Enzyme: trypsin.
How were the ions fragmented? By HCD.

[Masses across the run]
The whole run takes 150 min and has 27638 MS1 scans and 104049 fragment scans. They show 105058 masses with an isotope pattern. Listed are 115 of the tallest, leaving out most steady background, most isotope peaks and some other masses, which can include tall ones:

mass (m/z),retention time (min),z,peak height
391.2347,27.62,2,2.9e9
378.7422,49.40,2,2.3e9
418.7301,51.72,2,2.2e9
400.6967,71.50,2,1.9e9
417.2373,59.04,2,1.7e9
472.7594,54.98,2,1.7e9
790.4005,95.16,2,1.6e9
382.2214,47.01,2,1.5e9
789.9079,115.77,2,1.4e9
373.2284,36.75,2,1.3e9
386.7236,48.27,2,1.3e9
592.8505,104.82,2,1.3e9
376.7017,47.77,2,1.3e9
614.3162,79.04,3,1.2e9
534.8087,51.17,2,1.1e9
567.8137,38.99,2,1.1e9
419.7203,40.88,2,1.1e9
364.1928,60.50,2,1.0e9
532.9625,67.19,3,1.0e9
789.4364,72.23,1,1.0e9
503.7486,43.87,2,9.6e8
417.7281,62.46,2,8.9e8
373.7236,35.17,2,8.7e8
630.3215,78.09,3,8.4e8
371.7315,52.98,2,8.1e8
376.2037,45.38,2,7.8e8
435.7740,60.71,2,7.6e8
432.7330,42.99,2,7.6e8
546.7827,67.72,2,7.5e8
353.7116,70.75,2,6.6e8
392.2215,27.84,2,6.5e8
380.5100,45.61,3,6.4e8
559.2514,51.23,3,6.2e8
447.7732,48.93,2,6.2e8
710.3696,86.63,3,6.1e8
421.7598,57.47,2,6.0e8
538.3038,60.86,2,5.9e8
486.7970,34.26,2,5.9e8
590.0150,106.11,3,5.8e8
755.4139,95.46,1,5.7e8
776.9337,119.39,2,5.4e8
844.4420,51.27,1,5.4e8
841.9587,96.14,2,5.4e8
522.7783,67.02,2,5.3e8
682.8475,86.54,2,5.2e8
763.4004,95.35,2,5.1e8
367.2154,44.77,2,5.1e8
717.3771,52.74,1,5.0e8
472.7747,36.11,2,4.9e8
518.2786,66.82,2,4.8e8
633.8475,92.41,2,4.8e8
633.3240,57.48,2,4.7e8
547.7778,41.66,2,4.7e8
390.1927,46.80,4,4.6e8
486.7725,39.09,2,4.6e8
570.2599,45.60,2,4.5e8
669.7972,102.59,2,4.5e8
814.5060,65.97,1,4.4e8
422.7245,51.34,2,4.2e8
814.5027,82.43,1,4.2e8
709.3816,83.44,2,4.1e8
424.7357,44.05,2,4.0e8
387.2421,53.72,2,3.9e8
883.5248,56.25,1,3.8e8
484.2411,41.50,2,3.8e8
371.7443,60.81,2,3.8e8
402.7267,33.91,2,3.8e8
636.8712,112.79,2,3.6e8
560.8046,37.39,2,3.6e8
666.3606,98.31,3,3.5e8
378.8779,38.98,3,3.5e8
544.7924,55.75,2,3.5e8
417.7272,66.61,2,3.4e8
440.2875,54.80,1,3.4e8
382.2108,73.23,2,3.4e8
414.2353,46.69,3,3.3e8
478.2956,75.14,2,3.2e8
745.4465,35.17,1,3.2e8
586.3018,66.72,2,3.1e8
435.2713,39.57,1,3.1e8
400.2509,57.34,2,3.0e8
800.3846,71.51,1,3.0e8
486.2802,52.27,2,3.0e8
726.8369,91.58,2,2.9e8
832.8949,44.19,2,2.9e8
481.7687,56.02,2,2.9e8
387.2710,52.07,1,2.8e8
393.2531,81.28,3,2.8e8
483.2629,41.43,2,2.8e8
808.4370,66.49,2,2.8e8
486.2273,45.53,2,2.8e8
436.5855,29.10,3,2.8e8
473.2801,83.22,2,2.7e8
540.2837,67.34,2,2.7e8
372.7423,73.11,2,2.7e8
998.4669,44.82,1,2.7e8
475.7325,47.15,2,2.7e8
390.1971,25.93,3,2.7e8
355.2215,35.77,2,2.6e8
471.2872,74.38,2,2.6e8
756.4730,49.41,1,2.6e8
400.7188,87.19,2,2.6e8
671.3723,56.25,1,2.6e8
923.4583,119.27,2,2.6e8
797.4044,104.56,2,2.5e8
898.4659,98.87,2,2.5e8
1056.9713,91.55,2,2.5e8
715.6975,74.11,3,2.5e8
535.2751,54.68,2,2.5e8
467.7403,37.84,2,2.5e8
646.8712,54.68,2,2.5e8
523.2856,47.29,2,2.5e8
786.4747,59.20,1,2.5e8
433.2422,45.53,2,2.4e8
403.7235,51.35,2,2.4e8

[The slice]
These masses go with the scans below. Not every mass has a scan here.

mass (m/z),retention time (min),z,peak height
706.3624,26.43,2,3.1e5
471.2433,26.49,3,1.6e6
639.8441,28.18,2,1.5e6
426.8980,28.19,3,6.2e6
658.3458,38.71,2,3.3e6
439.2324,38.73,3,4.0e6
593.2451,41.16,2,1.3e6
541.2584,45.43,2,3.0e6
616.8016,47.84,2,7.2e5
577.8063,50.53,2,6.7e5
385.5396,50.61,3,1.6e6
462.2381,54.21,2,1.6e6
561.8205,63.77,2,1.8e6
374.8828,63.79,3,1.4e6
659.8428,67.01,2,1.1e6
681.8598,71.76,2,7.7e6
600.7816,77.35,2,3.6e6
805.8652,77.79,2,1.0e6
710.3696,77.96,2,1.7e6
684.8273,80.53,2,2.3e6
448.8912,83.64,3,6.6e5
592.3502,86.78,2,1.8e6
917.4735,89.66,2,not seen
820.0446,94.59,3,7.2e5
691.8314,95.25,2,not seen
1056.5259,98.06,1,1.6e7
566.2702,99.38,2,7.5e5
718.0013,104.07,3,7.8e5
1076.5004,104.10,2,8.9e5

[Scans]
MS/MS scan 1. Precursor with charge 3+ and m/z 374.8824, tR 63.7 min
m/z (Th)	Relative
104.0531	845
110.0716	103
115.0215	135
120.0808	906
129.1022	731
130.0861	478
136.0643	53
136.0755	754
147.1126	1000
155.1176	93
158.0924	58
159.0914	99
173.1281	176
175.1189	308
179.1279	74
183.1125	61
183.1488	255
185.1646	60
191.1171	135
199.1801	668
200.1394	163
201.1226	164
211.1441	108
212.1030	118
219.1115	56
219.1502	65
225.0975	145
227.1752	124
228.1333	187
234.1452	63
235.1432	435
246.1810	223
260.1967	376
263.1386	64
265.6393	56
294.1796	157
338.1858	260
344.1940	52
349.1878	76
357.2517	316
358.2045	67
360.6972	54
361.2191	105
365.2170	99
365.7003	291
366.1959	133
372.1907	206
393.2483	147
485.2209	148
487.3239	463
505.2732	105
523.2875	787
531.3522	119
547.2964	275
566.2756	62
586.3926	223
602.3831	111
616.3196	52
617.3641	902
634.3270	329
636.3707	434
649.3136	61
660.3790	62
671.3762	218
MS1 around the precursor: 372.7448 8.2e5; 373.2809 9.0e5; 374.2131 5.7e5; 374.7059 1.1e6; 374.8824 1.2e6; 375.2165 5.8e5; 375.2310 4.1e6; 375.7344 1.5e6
Peaks accounted for: [(147.1126, "y1"), (260.1967, "y2"), (357.2517, "y3"), (179.1279, "y3++"), (225.0975, "b2"), (338.1858, "b3"), (566.2756, "b5"), (129.1022, "y1-H2O"), (130.0861, "y1-NH3"), (671.3762, "y6-NH3"), (649.3136, "b6-H2O"), (104.0531, "imm M"), (110.0716, "imm H")]
Rank 1: SHLPMTVPIK (prob. 0.99)

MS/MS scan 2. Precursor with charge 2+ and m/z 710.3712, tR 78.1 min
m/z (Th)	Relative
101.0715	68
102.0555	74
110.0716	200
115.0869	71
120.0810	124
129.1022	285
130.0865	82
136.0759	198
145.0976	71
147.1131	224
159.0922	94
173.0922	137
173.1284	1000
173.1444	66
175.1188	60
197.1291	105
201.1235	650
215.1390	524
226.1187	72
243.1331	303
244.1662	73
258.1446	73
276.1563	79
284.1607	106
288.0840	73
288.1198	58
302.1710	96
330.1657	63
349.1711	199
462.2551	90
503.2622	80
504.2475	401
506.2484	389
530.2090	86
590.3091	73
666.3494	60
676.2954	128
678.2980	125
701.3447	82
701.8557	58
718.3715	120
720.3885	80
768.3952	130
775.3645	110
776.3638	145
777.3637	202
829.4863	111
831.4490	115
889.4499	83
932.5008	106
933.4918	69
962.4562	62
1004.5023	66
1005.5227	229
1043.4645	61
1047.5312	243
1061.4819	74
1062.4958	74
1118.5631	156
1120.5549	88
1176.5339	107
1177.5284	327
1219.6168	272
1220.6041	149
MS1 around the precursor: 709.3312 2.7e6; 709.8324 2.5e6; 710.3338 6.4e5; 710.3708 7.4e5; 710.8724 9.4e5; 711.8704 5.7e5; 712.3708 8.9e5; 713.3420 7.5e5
Peaks accounted for: [(147.1131, "y1"), (349.1711, "y3"), (462.2551, "y4"), (590.3091, "y5"), (718.3715, "y6"), (831.4490, "y7"), (932.5008, "y8"), (1047.5312, "y9"), (1118.5631, "y10"), (1219.6168, "y11"), (201.1235, "b2"), (302.1710, "b3"), (129.1022, "y1-H2O"), (130.0865, "y1-NH3"), (701.3447, "y6-NH3"), (284.1607, "b3-H2O"), (173.1284, "a2"), (701.8557, "parent-NH3++"), (288.1198, "int(TAD)"), (330.1657, "int(DTL)"), (101.0715, "imm Q")]
Rank 1: SLTADTLQQISDK (prob. 0.99)
Another precursor seems to contribute: LEDGDIVGDPMEK/2 at m/z 709.33, with b2 243.1331, y2 276.1563, y4 504.2475, b5 530.2090, y6 676.2954, y7 775.3645

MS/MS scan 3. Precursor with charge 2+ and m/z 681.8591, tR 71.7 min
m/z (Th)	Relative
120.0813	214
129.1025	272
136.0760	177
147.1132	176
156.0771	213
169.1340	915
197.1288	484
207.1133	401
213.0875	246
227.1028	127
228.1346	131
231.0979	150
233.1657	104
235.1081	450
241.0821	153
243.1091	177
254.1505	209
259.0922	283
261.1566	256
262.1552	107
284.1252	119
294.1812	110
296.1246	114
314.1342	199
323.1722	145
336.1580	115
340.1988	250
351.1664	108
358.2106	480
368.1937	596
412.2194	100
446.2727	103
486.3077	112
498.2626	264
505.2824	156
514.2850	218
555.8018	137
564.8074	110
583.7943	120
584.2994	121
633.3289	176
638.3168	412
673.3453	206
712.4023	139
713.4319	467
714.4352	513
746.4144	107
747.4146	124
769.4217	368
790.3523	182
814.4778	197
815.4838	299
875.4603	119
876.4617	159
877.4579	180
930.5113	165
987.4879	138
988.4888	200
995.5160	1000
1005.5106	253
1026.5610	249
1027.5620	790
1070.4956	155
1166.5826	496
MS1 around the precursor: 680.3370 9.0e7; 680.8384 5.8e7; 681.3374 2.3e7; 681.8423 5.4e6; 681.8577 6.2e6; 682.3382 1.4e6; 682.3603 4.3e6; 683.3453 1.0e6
Peaks accounted for: [(147.1132, "y1"), (261.1566, "y2"), (358.2106, "y3"), (486.3077, "y4"), (712.4023, "y6"), (769.4217, "y7"), (995.5160, "y9"), (498.2626, "y9++"), (1166.5826, "y11"), (583.7943, "y11++"), (633.3289, "y12++"), (197.1288, "b2"), (254.1505, "b3"), (368.1937, "b4"), (1005.5106, "b10"), (129.1025, "y1-H2O"), (340.1988, "y3-H2O"), (351.1664, "b4-NH3"), (987.4879, "b10-H2O"), (169.1340, "a2"), (673.3453, "parent-NH3++"), (227.1028, "int(PE)"), (284.1252, "int(PEG)"), (412.2194, "int(GPEK)"), (638.3168, "int(PEGPEK)"), (584.2994, "y11++ isotope")]
Rank 1: PVGNPEGPEKPNK (prob. 0.99)

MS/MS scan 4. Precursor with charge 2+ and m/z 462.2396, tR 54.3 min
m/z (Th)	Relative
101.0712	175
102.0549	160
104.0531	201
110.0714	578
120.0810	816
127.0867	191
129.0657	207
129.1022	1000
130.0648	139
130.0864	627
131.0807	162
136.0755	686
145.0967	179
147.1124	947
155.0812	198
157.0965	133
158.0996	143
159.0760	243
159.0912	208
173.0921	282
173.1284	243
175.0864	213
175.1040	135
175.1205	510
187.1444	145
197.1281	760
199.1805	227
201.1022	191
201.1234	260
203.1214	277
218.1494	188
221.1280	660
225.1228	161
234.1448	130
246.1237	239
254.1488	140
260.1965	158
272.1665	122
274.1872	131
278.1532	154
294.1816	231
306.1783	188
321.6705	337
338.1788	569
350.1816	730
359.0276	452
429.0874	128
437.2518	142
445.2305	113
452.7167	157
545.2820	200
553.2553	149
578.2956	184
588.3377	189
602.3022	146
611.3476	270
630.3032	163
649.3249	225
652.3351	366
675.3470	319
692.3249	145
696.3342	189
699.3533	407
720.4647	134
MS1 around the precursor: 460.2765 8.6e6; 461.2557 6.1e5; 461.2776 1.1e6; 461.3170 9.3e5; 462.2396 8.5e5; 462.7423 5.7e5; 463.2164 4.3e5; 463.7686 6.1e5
Peaks accounted for: [(147.1124, "y1"), (294.1816, "y2"), (545.2820, "y4"), (321.6705, "y5++"), (699.3533, "y6"), (350.1816, "y6++"), (225.1228, "b2"), (630.3032, "b6"), (129.1022, "y1-H2O"), (130.0864, "y1-NH3"), (197.1281, "a2"), (254.1488, "a3"), (602.3022, "a6"), (101.0712, "imm Q"), (110.0714, "imm H"), (120.0810, "imm F")]
Rank 1: (-17.03)-QIGPNHFK (prob. 0.98)

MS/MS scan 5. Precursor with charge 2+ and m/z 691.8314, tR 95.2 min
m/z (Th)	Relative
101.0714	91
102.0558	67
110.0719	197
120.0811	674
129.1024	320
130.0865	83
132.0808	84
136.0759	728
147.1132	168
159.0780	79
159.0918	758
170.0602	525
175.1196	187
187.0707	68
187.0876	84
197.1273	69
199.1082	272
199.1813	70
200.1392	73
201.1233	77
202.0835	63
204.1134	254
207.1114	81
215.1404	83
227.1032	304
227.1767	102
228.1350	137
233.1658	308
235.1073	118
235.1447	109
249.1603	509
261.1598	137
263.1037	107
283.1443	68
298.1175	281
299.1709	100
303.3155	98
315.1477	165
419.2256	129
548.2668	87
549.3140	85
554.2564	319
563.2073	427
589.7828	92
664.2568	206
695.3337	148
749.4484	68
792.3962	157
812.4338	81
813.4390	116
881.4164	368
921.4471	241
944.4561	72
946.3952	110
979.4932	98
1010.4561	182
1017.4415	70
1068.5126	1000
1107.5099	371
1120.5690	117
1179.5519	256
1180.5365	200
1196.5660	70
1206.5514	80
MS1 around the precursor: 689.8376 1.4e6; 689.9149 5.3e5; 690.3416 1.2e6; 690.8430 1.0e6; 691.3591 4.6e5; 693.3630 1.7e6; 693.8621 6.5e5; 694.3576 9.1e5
Peaks accounted for: [(175.1196, "y1"), (549.3140, "y4"), (792.3962, "y6"), (921.4471, "y7"), (1068.5126, "y8"), (1196.5660, "y9"), (315.1477, "b2"), (1179.5519, "y9-NH3"), (589.7828, "y9-H2O++"), (298.1175, "b2-NH3"), (101.0714, "imm Q"), (102.0558, "imm E"), (120.0811, "imm F"), (159.0918, "imm W")]
Rank 1: WQFENENFIR (prob. 0.99)
Another precursor seems to contribute: YIPEWFETGNK/2 at m/z 692.33, with y1 147.1132, y4 419.2256, y5 548.2668, y6 695.3337, y7 881.4164, y8 1010.4561, y9 1107.5099

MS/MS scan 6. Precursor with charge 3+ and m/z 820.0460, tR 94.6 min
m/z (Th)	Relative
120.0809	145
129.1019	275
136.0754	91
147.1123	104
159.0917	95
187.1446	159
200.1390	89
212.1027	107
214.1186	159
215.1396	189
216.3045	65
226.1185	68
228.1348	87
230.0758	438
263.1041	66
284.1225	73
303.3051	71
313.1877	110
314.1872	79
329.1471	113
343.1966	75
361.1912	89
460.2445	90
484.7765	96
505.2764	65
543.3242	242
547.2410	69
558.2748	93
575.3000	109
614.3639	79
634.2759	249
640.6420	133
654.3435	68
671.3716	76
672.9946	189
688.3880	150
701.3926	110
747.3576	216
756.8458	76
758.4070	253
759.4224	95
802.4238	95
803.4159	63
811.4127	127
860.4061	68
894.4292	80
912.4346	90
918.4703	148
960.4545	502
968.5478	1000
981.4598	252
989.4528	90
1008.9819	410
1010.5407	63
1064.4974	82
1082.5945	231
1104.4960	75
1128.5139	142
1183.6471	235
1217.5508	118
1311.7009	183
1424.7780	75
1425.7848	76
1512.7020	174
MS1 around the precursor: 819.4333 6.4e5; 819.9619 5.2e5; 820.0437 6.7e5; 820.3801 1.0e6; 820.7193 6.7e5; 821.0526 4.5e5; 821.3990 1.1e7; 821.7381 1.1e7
Peaks accounted for: [(147.1123, "y1"), (547.2410, "y5"), (634.2759, "y6"), (747.3576, "y7"), (894.4292, "y8"), (981.4598, "y9"), (860.4061, "b7"), (989.4528, "b8"), (1217.5508, "b10"), (129.1019, "y1-H2O"), (1064.4974, "y10-CH4SO"), (226.1185, "b2-NH3"), (120.0809, "imm F"), (136.0754, "imm Y")]
Rank 1: KNPEYLDENNLM(+15.99)SFLSNDNGK (prob. 0.99)

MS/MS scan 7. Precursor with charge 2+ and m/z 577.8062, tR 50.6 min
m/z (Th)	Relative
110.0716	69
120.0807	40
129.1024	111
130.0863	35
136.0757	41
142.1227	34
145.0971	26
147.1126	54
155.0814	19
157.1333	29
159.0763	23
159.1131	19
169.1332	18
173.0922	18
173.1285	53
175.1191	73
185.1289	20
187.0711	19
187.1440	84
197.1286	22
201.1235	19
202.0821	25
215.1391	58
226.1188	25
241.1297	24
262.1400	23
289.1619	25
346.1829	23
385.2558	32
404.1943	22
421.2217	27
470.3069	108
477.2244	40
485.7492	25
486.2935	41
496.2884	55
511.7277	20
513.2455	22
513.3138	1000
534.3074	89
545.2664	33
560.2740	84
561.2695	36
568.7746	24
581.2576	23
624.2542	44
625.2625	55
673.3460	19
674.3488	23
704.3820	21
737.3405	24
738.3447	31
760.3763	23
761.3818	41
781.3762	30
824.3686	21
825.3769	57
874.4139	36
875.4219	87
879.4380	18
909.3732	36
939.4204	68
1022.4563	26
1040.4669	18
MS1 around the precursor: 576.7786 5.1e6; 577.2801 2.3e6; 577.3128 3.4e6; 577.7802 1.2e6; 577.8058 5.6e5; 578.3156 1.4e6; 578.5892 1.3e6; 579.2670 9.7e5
Peaks accounted for: [(147.1126, "y1"), (262.1400, "y2"), (704.3820, "y6"), (421.2217, "y7++"), (485.7492, "y8++"), (185.1289, "b2"), (129.1024, "y1-H2O"), (130.0863, "y1-NH3"), (157.1333, "a2"), (110.0716, "imm H")]
Rank 1: ALEHLSEIDK (prob. 0.90)

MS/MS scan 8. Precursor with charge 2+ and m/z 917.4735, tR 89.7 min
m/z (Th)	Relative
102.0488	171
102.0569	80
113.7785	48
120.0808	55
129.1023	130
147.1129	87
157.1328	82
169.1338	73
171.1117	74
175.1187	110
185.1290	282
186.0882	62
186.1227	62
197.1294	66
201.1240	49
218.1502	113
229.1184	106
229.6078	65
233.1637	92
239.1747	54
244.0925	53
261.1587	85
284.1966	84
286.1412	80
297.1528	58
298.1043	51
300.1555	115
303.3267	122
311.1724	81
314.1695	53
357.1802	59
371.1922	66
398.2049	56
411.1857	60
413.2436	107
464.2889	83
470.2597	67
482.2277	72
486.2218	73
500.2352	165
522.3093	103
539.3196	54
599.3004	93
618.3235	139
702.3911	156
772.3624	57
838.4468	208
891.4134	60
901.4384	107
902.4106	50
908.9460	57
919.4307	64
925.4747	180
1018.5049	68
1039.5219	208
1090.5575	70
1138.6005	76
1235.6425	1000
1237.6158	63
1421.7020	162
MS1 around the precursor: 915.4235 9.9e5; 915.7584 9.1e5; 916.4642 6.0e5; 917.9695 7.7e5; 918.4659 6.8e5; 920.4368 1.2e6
Peaks accounted for: [(147.1129, "y1"), (218.1502, "y2"), (464.2889, "y4"), (838.4468, "y7"), (925.4747, "y8"), (1039.5219, "y9"), (1138.6005, "y10"), (1235.6425, "y11"), (618.3235, "y11++"), (1421.7020, "y13"), (185.1290, "b2"), (284.1966, "b3"), (413.2436, "b4"), (470.2597, "b5"), (599.3004, "b6"), (129.1023, "y1-H2O"), (201.1240, "y2-NH3"), (157.1328, "a2"), (908.9460, "parent-NH3++"), (169.1338, "int(PV-CO)"), (171.1117, "int(AV)"), (197.1294, "int(PV)"), (229.1184, "int(VE)"), (286.1412, "int(VEG)"), (300.1555, "int(AVE)"), (311.1724, "int(PVN)"), (357.1802, "int(AVEG)"), (398.2049, "int(PVNS)"), (120.0808, "imm F")]
Rank 1: LAVEGEPVNSPNYFVAK (prob. 0.99)

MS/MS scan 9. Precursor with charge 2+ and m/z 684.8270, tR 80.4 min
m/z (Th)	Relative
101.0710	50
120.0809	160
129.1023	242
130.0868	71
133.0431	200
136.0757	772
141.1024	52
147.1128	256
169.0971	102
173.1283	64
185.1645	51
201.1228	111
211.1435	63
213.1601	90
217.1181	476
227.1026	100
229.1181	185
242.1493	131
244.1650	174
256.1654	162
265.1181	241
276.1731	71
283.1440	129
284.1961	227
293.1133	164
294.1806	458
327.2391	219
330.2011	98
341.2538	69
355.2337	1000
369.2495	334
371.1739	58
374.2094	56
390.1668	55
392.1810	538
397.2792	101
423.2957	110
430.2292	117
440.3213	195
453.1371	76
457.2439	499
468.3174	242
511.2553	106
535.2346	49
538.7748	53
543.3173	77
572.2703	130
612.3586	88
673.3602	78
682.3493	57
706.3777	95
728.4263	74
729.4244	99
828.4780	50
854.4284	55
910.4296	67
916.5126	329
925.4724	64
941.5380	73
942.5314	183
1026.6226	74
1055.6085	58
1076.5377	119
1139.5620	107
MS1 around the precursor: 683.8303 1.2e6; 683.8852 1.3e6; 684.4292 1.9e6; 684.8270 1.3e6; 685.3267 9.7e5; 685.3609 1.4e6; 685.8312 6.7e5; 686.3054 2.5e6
Peaks accounted for: [(147.1128, "y1"), (244.1650, "y2"), (430.2292, "y4"), (543.3173, "y5"), (706.3777, "y6"), (916.5126, "y8"), (1076.5377, "y9"), (538.7748, "y9++"), (293.1133, "b2"), (129.1023, "y1-H2O"), (130.0868, "y1-NH3"), (265.1181, "a2"), (371.1739, "int(C(+57.02)PL)"), (374.2094, "int(PLY)"), (133.0431, "imm C(cam)"), (136.0757, "imm Y")]
Rank 1: YEC(+57.02)PLYIGEPK (prob. 0.99)

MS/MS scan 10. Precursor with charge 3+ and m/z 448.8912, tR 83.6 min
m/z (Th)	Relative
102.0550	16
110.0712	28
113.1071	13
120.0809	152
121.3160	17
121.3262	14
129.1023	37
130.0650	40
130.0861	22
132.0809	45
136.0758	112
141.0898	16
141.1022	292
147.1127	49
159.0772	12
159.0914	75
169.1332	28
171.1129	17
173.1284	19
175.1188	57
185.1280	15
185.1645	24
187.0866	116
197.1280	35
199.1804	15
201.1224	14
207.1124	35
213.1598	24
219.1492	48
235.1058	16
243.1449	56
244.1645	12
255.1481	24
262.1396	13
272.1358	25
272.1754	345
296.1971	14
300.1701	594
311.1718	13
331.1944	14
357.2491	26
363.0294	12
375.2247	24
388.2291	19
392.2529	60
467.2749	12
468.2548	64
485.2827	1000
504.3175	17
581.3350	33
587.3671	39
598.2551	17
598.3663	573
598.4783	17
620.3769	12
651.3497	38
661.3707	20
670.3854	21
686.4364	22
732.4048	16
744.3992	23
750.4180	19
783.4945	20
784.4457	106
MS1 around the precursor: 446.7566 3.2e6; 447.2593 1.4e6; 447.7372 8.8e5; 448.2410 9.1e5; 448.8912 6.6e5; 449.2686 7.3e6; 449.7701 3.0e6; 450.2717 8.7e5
Peaks accounted for: [(147.1127, "y1"), (244.1645, "y2"), (331.1944, "y3"), (581.3350, "y5"), (744.3992, "y6"), (129.1023, "y1-H2O"), (130.0861, "y1-NH3"), (102.0550, "imm E"), (110.0712, "imm H"), (136.0758, "imm Y"), (159.0914, "imm W")]
Rank 1: DGEWLYHISPK (prob. 0.90)
Another precursor seems to contribute: FVM(+15.99)FPIK/2 at m/z 449.25, with y3 357.2491, y4 504.3175, y5 651.3497, y6 750.4180

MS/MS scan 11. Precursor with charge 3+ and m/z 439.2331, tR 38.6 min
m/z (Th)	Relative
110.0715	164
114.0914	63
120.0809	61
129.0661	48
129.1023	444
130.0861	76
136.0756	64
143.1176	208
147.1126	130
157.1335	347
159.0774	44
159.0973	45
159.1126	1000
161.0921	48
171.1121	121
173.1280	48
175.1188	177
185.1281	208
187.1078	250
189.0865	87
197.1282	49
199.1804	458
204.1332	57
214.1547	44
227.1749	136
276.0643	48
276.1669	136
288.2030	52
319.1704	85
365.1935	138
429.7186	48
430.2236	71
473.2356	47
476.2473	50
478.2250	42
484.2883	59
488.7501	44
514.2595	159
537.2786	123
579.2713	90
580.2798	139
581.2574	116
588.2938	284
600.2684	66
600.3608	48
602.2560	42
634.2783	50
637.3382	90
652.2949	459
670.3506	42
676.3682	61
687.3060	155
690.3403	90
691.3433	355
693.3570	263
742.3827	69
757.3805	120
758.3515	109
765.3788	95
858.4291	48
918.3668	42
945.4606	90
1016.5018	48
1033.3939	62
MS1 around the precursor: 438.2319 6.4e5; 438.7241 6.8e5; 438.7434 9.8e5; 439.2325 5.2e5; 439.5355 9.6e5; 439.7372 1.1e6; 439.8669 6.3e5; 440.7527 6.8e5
Peaks accounted for: [(147.1126, "y1"), (484.2883, "y4"), (670.3506, "y6"), (757.3805, "y7"), (858.4291, "y8"), (429.7186, "y8++"), (945.4606, "y9"), (473.2356, "y9++"), (1016.5018, "y10"), (187.1078, "b2"), (129.1023, "y1-H2O"), (130.0861, "y1-NH3"), (159.1126, "a2"), (110.0715, "imm H")]
Rank 1: SVLASTSADHTVK (prob. 0.99)

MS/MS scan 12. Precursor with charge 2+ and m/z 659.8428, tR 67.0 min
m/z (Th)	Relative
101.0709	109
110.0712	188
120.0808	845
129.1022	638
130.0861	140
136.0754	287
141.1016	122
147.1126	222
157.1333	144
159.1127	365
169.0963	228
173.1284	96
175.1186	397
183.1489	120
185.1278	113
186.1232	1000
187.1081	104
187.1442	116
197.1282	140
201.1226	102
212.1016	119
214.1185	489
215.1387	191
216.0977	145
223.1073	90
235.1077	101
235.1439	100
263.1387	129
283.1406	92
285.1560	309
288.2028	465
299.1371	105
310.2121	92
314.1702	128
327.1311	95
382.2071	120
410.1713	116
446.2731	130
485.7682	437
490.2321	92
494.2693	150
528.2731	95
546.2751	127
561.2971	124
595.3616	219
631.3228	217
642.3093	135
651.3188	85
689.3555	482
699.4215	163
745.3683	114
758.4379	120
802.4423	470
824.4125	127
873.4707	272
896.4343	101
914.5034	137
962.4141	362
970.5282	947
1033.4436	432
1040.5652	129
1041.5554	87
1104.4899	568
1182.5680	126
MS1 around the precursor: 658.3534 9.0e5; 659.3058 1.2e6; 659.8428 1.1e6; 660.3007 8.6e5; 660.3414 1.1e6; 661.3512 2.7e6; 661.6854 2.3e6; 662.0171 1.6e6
Peaks accounted for: [(175.1186, "y1"), (446.2731, "y4"), (561.2971, "y5"), (689.3555, "y6"), (802.4423, "y7"), (873.4707, "y8"), (970.5282, "y9"), (485.7682, "y9++"), (235.1077, "b2"), (283.1406, "int(NPA)"), (101.0709, "imm Q"), (120.0808, "imm F")]
Rank 1: FSNPAIQDTVAR (prob. 0.99)

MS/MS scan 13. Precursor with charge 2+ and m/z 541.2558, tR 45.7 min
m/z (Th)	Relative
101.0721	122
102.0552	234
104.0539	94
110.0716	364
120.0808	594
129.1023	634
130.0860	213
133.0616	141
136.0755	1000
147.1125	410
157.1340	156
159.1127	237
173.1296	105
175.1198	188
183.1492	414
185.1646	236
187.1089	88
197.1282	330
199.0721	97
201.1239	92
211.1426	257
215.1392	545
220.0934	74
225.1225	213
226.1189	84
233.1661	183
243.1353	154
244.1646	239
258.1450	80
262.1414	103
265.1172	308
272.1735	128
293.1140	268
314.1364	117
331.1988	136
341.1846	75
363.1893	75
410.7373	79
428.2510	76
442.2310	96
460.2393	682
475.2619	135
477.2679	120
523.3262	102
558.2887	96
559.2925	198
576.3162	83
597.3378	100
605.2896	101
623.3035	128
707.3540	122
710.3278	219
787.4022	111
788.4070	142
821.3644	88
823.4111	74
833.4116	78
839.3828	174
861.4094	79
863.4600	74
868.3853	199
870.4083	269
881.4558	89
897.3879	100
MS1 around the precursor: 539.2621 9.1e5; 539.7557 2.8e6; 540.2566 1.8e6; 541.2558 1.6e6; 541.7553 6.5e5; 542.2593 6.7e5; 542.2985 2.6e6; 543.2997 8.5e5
Peaks accounted for: [(147.1125, "y1"), (262.1414, "y2"), (363.1893, "y3"), (460.2393, "y4"), (623.3035, "y5"), (710.3278, "y6"), (839.3828, "y7"), (243.1353, "b2"), (129.1023, "y1-H2O"), (130.0860, "y1-NH3"), (442.2310, "y4-H2O"), (605.2896, "y5-H2O"), (821.3644, "y7-H2O"), (225.1225, "b2-H2O"), (102.0552, "a1"), (215.1392, "a2"), (314.1364, "int(PTD)"), (136.0755, "imm Y")]
Rank 1: ELESYPTDK (prob. 0.99)

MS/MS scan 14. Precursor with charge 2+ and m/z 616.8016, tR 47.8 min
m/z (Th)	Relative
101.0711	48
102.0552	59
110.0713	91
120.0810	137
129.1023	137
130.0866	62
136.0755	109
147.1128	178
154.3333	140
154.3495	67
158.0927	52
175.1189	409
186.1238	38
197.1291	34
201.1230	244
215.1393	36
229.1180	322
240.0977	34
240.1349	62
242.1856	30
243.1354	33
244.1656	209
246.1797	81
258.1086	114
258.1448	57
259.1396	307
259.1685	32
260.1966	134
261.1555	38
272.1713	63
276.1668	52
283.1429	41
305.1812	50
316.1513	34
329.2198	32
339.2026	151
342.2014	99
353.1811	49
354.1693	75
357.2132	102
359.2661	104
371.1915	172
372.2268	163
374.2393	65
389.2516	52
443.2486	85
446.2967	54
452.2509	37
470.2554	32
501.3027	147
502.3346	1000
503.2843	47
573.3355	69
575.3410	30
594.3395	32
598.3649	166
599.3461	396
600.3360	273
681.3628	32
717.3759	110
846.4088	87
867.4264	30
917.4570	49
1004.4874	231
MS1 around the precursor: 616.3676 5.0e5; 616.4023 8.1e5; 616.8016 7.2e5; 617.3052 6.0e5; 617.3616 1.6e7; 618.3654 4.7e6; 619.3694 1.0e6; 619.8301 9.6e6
Peaks accounted for: [(147.1128, "y1"), (260.1966, "y2"), (374.2393, "y3"), (503.2843, "y4"), (717.3759, "y6"), (917.4570, "y8"), (1004.4874, "y9"), (229.1180, "b2"), (316.1513, "b3"), (129.1023, "y1-H2O"), (130.0866, "y1-NH3"), (242.1856, "y2-H2O"), (357.2132, "y3-NH3"), (201.1230, "a2"), (102.0552, "imm E")]
Rank 1: VESAEVDENIK (prob. 0.99)

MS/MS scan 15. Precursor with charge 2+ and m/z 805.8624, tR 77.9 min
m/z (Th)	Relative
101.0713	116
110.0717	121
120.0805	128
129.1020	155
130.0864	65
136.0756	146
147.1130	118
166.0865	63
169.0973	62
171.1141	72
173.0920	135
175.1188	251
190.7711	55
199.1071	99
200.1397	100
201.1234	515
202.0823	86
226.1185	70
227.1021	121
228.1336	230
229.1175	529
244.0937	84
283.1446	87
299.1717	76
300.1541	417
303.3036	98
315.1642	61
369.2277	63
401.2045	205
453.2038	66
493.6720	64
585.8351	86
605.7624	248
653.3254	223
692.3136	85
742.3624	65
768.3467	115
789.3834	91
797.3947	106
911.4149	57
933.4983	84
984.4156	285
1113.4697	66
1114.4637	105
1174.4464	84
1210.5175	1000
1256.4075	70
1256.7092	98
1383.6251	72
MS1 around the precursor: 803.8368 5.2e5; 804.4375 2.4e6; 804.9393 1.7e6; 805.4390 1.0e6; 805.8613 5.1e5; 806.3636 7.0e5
Peaks accounted for: [(175.1188, "y1"), (453.2038, "y3"), (653.3254, "y5"), (768.3467, "y6"), (984.4156, "y8"), (1113.4697, "y9"), (1210.5175, "y10"), (605.7624, "y10++"), (229.1175, "b2"), (300.1541, "b3"), (401.2045, "b4"), (201.1234, "a2"), (171.1141, "int(TP-CO)"), (173.0920, "int(AT)"), (199.1071, "int(TP)"), (227.1021, "int(PE)"), (136.0756, "imm Y")]
Rank 1: DIATPETDDSIYDR (prob. 0.99)

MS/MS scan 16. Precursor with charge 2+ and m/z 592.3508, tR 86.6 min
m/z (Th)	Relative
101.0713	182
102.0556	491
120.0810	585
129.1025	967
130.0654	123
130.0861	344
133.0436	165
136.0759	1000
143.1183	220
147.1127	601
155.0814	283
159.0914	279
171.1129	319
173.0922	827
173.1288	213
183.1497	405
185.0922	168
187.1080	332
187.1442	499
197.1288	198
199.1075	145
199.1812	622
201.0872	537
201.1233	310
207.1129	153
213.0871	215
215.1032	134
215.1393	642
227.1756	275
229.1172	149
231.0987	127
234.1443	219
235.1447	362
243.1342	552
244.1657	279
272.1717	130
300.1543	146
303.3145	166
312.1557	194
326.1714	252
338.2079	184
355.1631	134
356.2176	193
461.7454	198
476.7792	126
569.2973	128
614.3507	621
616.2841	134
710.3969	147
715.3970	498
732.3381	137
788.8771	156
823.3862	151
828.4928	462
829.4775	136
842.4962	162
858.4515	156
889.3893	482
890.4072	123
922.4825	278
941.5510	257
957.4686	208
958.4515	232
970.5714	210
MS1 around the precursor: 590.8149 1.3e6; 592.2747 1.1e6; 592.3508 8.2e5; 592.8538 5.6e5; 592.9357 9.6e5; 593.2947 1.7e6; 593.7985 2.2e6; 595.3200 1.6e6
Peaks accounted for: [(147.1127, "y1"), (614.3507, "y5"), (715.3970, "y6"), (243.1342, "b2"), (356.2176, "b3"), (129.1025, "y1-H2O"), (130.0861, "y1-NH3"), (338.2079, "b3-H2O"), (102.0556, "a1"), (215.1393, "a2"), (355.1631, "int(PEQ)"), (101.0713, "imm Q")]
Rank 1: ELILTPEQIK (prob. 0.99)

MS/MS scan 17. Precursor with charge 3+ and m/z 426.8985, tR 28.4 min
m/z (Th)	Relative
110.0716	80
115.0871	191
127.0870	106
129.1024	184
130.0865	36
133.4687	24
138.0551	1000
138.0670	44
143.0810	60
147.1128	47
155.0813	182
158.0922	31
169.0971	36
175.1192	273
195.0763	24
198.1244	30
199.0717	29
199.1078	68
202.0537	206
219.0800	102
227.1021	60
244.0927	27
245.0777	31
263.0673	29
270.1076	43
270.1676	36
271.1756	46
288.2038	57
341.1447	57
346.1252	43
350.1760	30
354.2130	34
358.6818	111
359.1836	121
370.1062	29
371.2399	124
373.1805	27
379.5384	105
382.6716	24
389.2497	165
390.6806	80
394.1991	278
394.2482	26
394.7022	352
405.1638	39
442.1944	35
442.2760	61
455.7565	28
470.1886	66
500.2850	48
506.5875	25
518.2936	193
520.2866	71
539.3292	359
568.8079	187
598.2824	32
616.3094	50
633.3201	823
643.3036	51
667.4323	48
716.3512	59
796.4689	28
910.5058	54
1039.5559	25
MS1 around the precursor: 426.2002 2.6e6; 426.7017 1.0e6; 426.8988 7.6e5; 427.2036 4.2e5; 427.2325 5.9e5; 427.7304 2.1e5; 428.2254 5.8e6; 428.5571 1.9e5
Peaks accounted for: [(175.1192, "y1"), (371.2399, "y3"), (442.2760, "y4"), (539.3292, "y5"), (270.1676, "y5++"), (667.4323, "y6"), (796.4689, "y7"), (910.5058, "y8"), (455.7565, "y8++"), (1039.5559, "y9"), (520.2866, "y9++"), (568.8079, "y10++"), (379.5384, "y10+++"), (143.0810, "b2"), (158.0922, "y1-NH3"), (354.2130, "y3-NH3"), (115.0871, "a2"), (341.1447, "int(PEN)"), (470.1886, "int(PENE)"), (598.2824, "int(PENEK)")]
Rank 1: AAPENEKPAPVR (prob. 0.99)

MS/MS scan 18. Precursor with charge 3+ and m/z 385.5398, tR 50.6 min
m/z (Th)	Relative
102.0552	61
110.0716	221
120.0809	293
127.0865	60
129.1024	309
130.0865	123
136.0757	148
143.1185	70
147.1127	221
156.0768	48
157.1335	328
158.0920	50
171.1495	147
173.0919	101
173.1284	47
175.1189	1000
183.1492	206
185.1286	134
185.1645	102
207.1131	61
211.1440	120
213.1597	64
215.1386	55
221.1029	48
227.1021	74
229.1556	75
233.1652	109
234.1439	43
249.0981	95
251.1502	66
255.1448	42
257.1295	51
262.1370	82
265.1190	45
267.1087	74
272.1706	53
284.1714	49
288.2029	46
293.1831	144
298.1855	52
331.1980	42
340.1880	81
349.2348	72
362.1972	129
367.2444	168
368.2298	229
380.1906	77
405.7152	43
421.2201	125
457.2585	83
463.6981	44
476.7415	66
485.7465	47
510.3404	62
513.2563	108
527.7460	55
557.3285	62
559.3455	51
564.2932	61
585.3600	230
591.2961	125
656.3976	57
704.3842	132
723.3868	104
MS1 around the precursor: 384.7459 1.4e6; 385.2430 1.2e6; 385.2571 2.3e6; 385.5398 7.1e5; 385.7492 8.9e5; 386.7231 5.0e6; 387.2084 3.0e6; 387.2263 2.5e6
Same neutral mass as scan 7, at another charge and at about the same time. Recurring here: scan 7's b2, y1, y2, y6, y7++ and y8++.
Peaks accounted for: [(147.1127, "y1"), (262.1370, "y2"), (591.2961, "y5"), (704.3842, "y6"), (421.2201, "y7++"), (485.7465, "y8++"), (185.1286, "b2"), (129.1024, "y1-H2O"), (130.0865, "y1-NH3"), (476.7415, "y8-H2O++"), (157.1335, "a2"), (380.1906, "int(LEH)"), (102.0552, "imm E"), (110.0716, "imm H")]
Rank 1: ALEHLSEIDK (prob. 0.99)

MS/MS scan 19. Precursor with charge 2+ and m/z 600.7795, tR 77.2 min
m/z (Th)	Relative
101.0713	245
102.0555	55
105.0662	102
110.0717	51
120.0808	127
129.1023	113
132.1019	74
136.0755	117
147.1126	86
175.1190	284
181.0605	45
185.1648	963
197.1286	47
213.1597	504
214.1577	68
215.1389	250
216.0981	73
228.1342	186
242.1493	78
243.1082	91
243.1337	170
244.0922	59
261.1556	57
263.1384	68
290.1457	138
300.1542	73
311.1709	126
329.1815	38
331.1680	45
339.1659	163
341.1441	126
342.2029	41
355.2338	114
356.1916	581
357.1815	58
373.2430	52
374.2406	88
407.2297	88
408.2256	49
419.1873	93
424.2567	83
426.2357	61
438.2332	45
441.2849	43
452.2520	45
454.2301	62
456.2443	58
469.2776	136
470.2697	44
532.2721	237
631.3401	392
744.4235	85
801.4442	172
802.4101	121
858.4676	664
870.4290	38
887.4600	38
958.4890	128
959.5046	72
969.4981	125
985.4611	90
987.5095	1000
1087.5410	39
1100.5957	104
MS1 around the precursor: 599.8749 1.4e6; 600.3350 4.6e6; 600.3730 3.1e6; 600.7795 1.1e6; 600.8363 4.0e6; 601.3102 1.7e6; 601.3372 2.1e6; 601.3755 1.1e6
Peaks accounted for: [(147.1126, "y1"), (261.1556, "y2"), (408.2256, "y3"), (870.4290, "y7"), (985.4611, "y8"), (216.0981, "b2"), (129.1023, "y1-H2O"), (101.0713, "imm Q"), (120.0808, "imm F"), (136.0755, "imm Y")]
Rank 1: SQDAYDLFNK (prob. 0.55)

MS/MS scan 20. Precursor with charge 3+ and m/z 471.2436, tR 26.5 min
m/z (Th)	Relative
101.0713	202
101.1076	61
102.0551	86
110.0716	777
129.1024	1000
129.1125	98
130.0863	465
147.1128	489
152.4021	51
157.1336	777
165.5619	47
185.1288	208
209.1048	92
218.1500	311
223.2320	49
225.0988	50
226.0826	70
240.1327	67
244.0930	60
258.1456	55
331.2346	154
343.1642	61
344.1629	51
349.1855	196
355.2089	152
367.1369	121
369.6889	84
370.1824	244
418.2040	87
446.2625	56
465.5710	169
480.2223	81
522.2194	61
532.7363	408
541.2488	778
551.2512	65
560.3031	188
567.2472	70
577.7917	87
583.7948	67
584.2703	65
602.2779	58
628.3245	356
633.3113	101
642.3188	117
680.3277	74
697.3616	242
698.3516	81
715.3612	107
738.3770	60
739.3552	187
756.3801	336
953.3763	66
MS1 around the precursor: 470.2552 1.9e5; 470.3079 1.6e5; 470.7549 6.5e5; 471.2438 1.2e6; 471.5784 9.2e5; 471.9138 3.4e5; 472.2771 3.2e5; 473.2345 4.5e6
Peaks accounted for: [(147.1128, "y1"), (218.1500, "y2"), (331.2346, "y3"), (446.2625, "y4"), (560.3031, "y5"), (697.3616, "y6"), (349.1855, "y6++"), (577.7917, "y10++"), (642.3188, "y11++"), (258.1456, "b2"), (602.2779, "b5"), (715.3612, "b6"), (541.2488, "b9++"), (633.3113, "b11++"), (129.1024, "y1-H2O"), (130.0863, "y1-NH3"), (240.1327, "b2-H2O"), (584.2703, "b5-H2O"), (418.2040, "b7-NH3++"), (532.7363, "b9-NH3++"), (101.1076, "a1"), (465.5710, "parent-NH3+++"), (157.1336, "int(IA-CO)"), (185.1288, "int(IA)"), (226.0826, "int(EN-H2O)"), (244.0930, "int(EN)"), (343.1642, "int(NDI)"), (367.1369, "int(HND)"), (480.2223, "int(LHND)"), (102.0551, "imm E"), (110.0716, "imm H")]
Rank 1: KENETLHNDIAK (prob. 0.99)

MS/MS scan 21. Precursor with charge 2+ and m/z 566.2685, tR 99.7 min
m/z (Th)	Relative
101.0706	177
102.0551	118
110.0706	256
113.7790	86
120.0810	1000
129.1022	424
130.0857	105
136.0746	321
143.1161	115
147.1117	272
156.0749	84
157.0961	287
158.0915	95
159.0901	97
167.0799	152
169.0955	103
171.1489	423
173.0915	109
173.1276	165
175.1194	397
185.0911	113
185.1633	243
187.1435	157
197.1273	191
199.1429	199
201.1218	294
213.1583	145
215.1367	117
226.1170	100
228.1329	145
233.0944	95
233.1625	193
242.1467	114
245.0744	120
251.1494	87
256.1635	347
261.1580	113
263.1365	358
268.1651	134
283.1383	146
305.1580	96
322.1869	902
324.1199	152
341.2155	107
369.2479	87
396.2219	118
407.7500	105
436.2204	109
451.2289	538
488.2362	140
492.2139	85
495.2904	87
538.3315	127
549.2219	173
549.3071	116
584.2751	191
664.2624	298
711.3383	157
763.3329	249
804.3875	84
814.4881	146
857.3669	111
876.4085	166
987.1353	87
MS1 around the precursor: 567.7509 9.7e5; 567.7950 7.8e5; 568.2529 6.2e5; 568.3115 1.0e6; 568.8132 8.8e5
Peaks accounted for: no ion series assigned
Rank 1: unknown

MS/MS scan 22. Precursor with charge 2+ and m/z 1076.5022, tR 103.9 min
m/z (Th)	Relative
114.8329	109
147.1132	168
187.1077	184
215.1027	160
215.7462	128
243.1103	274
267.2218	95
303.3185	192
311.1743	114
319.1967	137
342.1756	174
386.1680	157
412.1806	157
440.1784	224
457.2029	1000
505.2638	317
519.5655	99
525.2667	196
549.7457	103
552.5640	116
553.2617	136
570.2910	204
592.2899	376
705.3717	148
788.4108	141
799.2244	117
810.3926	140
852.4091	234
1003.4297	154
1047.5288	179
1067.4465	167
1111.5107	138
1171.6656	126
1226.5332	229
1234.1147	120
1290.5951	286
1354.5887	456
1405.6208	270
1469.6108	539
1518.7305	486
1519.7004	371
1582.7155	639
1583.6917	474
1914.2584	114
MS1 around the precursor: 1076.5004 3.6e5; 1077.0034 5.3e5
Peaks accounted for: [(147.1132, "y1"), (319.1967, "y3"), (505.2638, "y5"), (592.2899, "y6"), (705.3717, "y7"), (852.4091, "y8"), (1111.5107, "y10"), (1226.5332, "y11"), (1354.5887, "y13"), (1469.6108, "y14"), (1582.7155, "y15"), (215.1027, "b2"), (386.1680, "b4"), (457.2029, "b5"), (570.2910, "b6"), (788.4108, "y8-CH4SO"), (1290.5951, "y13-CH4SO"), (1405.6208, "y14-CH4SO"), (440.1784, "b5-NH3"), (553.2617, "b6-NH3"), (187.1077, "a2"), (243.1103, "int(GNA)"), (342.1756, "int(VGNA)")]
Rank 1: DVGNAILDGADC(+57.02)VM(+15.99)LSGETAK (prob. 0.99)

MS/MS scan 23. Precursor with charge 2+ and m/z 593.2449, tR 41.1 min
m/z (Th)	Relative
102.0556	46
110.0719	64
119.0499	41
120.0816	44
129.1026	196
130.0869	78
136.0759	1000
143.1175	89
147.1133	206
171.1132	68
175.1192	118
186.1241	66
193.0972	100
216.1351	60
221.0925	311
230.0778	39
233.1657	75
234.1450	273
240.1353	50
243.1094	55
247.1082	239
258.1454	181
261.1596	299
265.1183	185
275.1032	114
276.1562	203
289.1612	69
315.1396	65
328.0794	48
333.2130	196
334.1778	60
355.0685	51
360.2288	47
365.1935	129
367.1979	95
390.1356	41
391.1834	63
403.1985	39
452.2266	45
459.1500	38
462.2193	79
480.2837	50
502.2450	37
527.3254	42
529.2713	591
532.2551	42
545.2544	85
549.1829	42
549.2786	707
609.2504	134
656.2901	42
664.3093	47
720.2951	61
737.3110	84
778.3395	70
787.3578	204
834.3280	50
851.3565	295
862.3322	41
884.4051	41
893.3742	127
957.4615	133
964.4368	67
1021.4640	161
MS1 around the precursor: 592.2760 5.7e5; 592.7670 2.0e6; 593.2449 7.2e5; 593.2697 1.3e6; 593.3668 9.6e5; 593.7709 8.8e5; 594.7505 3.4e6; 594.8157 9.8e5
Peaks accounted for: [(175.1192, "y1"), (289.1612, "y2"), (452.2266, "y3"), (549.2786, "y4"), (664.3093, "y5"), (778.3395, "y6"), (893.3742, "y7"), (532.2551, "y4-NH3"), (275.1032, "b2-H2O"), (390.1356, "b3-H2O"), (102.0556, "a1"), (265.1183, "a2"), (136.0759, "imm Y")]
Rank 1: EYDNDPYNR (prob. 0.99)
Another precursor seems to contribute: YGLNQM(+15.99)ADEK/2 at m/z 592.76, with y1 147.1133, b2 221.0925, y2 276.1562, b3 334.1778, y3 391.1834, y4 462.2193, y6 737.3110, y7 851.3565, y8 964.4368, y9 1021.4640

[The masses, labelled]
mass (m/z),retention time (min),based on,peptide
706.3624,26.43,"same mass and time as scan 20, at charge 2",KENETLHNDIAK
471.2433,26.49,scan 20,KENETLHNDIAK
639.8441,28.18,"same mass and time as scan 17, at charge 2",AAPENEKPAPVR
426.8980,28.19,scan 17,AAPENEKPAPVR
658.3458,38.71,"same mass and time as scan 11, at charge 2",SVLASTSADHTVK
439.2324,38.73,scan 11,SVLASTSADHTVK
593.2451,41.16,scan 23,EYDNDPYNR
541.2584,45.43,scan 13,ELESYPTDK
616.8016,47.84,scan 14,VESAEVDENIK
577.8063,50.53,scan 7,ALEHLSEIDK
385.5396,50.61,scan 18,ALEHLSEIDK
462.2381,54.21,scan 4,(-17.03)-QIGPNHFK
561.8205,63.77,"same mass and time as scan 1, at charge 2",SHLPMTVPIK
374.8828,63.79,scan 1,SHLPMTVPIK
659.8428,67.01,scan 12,FSNPAIQDTVAR
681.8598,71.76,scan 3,PVGNPEGPEKPNK
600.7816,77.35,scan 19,SQDAYDLFNK (uncertain)
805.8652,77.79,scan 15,DIATPETDDSIYDR
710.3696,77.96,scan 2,SLTADTLQQISDK
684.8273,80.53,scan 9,YEC(+57.02)PLYIGEPK
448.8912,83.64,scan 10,DGEWLYHISPK
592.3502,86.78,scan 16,ELILTPEQIK
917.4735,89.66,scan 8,LAVEGEPVNSPNYFVAK
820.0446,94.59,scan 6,KNPEYLDENNLM(+15.99)SFLSNDNGK
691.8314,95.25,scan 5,WQFENENFIR
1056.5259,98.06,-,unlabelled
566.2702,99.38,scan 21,unlabelled
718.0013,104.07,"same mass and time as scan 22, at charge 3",DVGNAILDGADC(+57.02)VM(+15.99)LSGETAK
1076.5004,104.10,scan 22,DVGNAILDGADC(+57.02)VM(+15.99)LSGETAK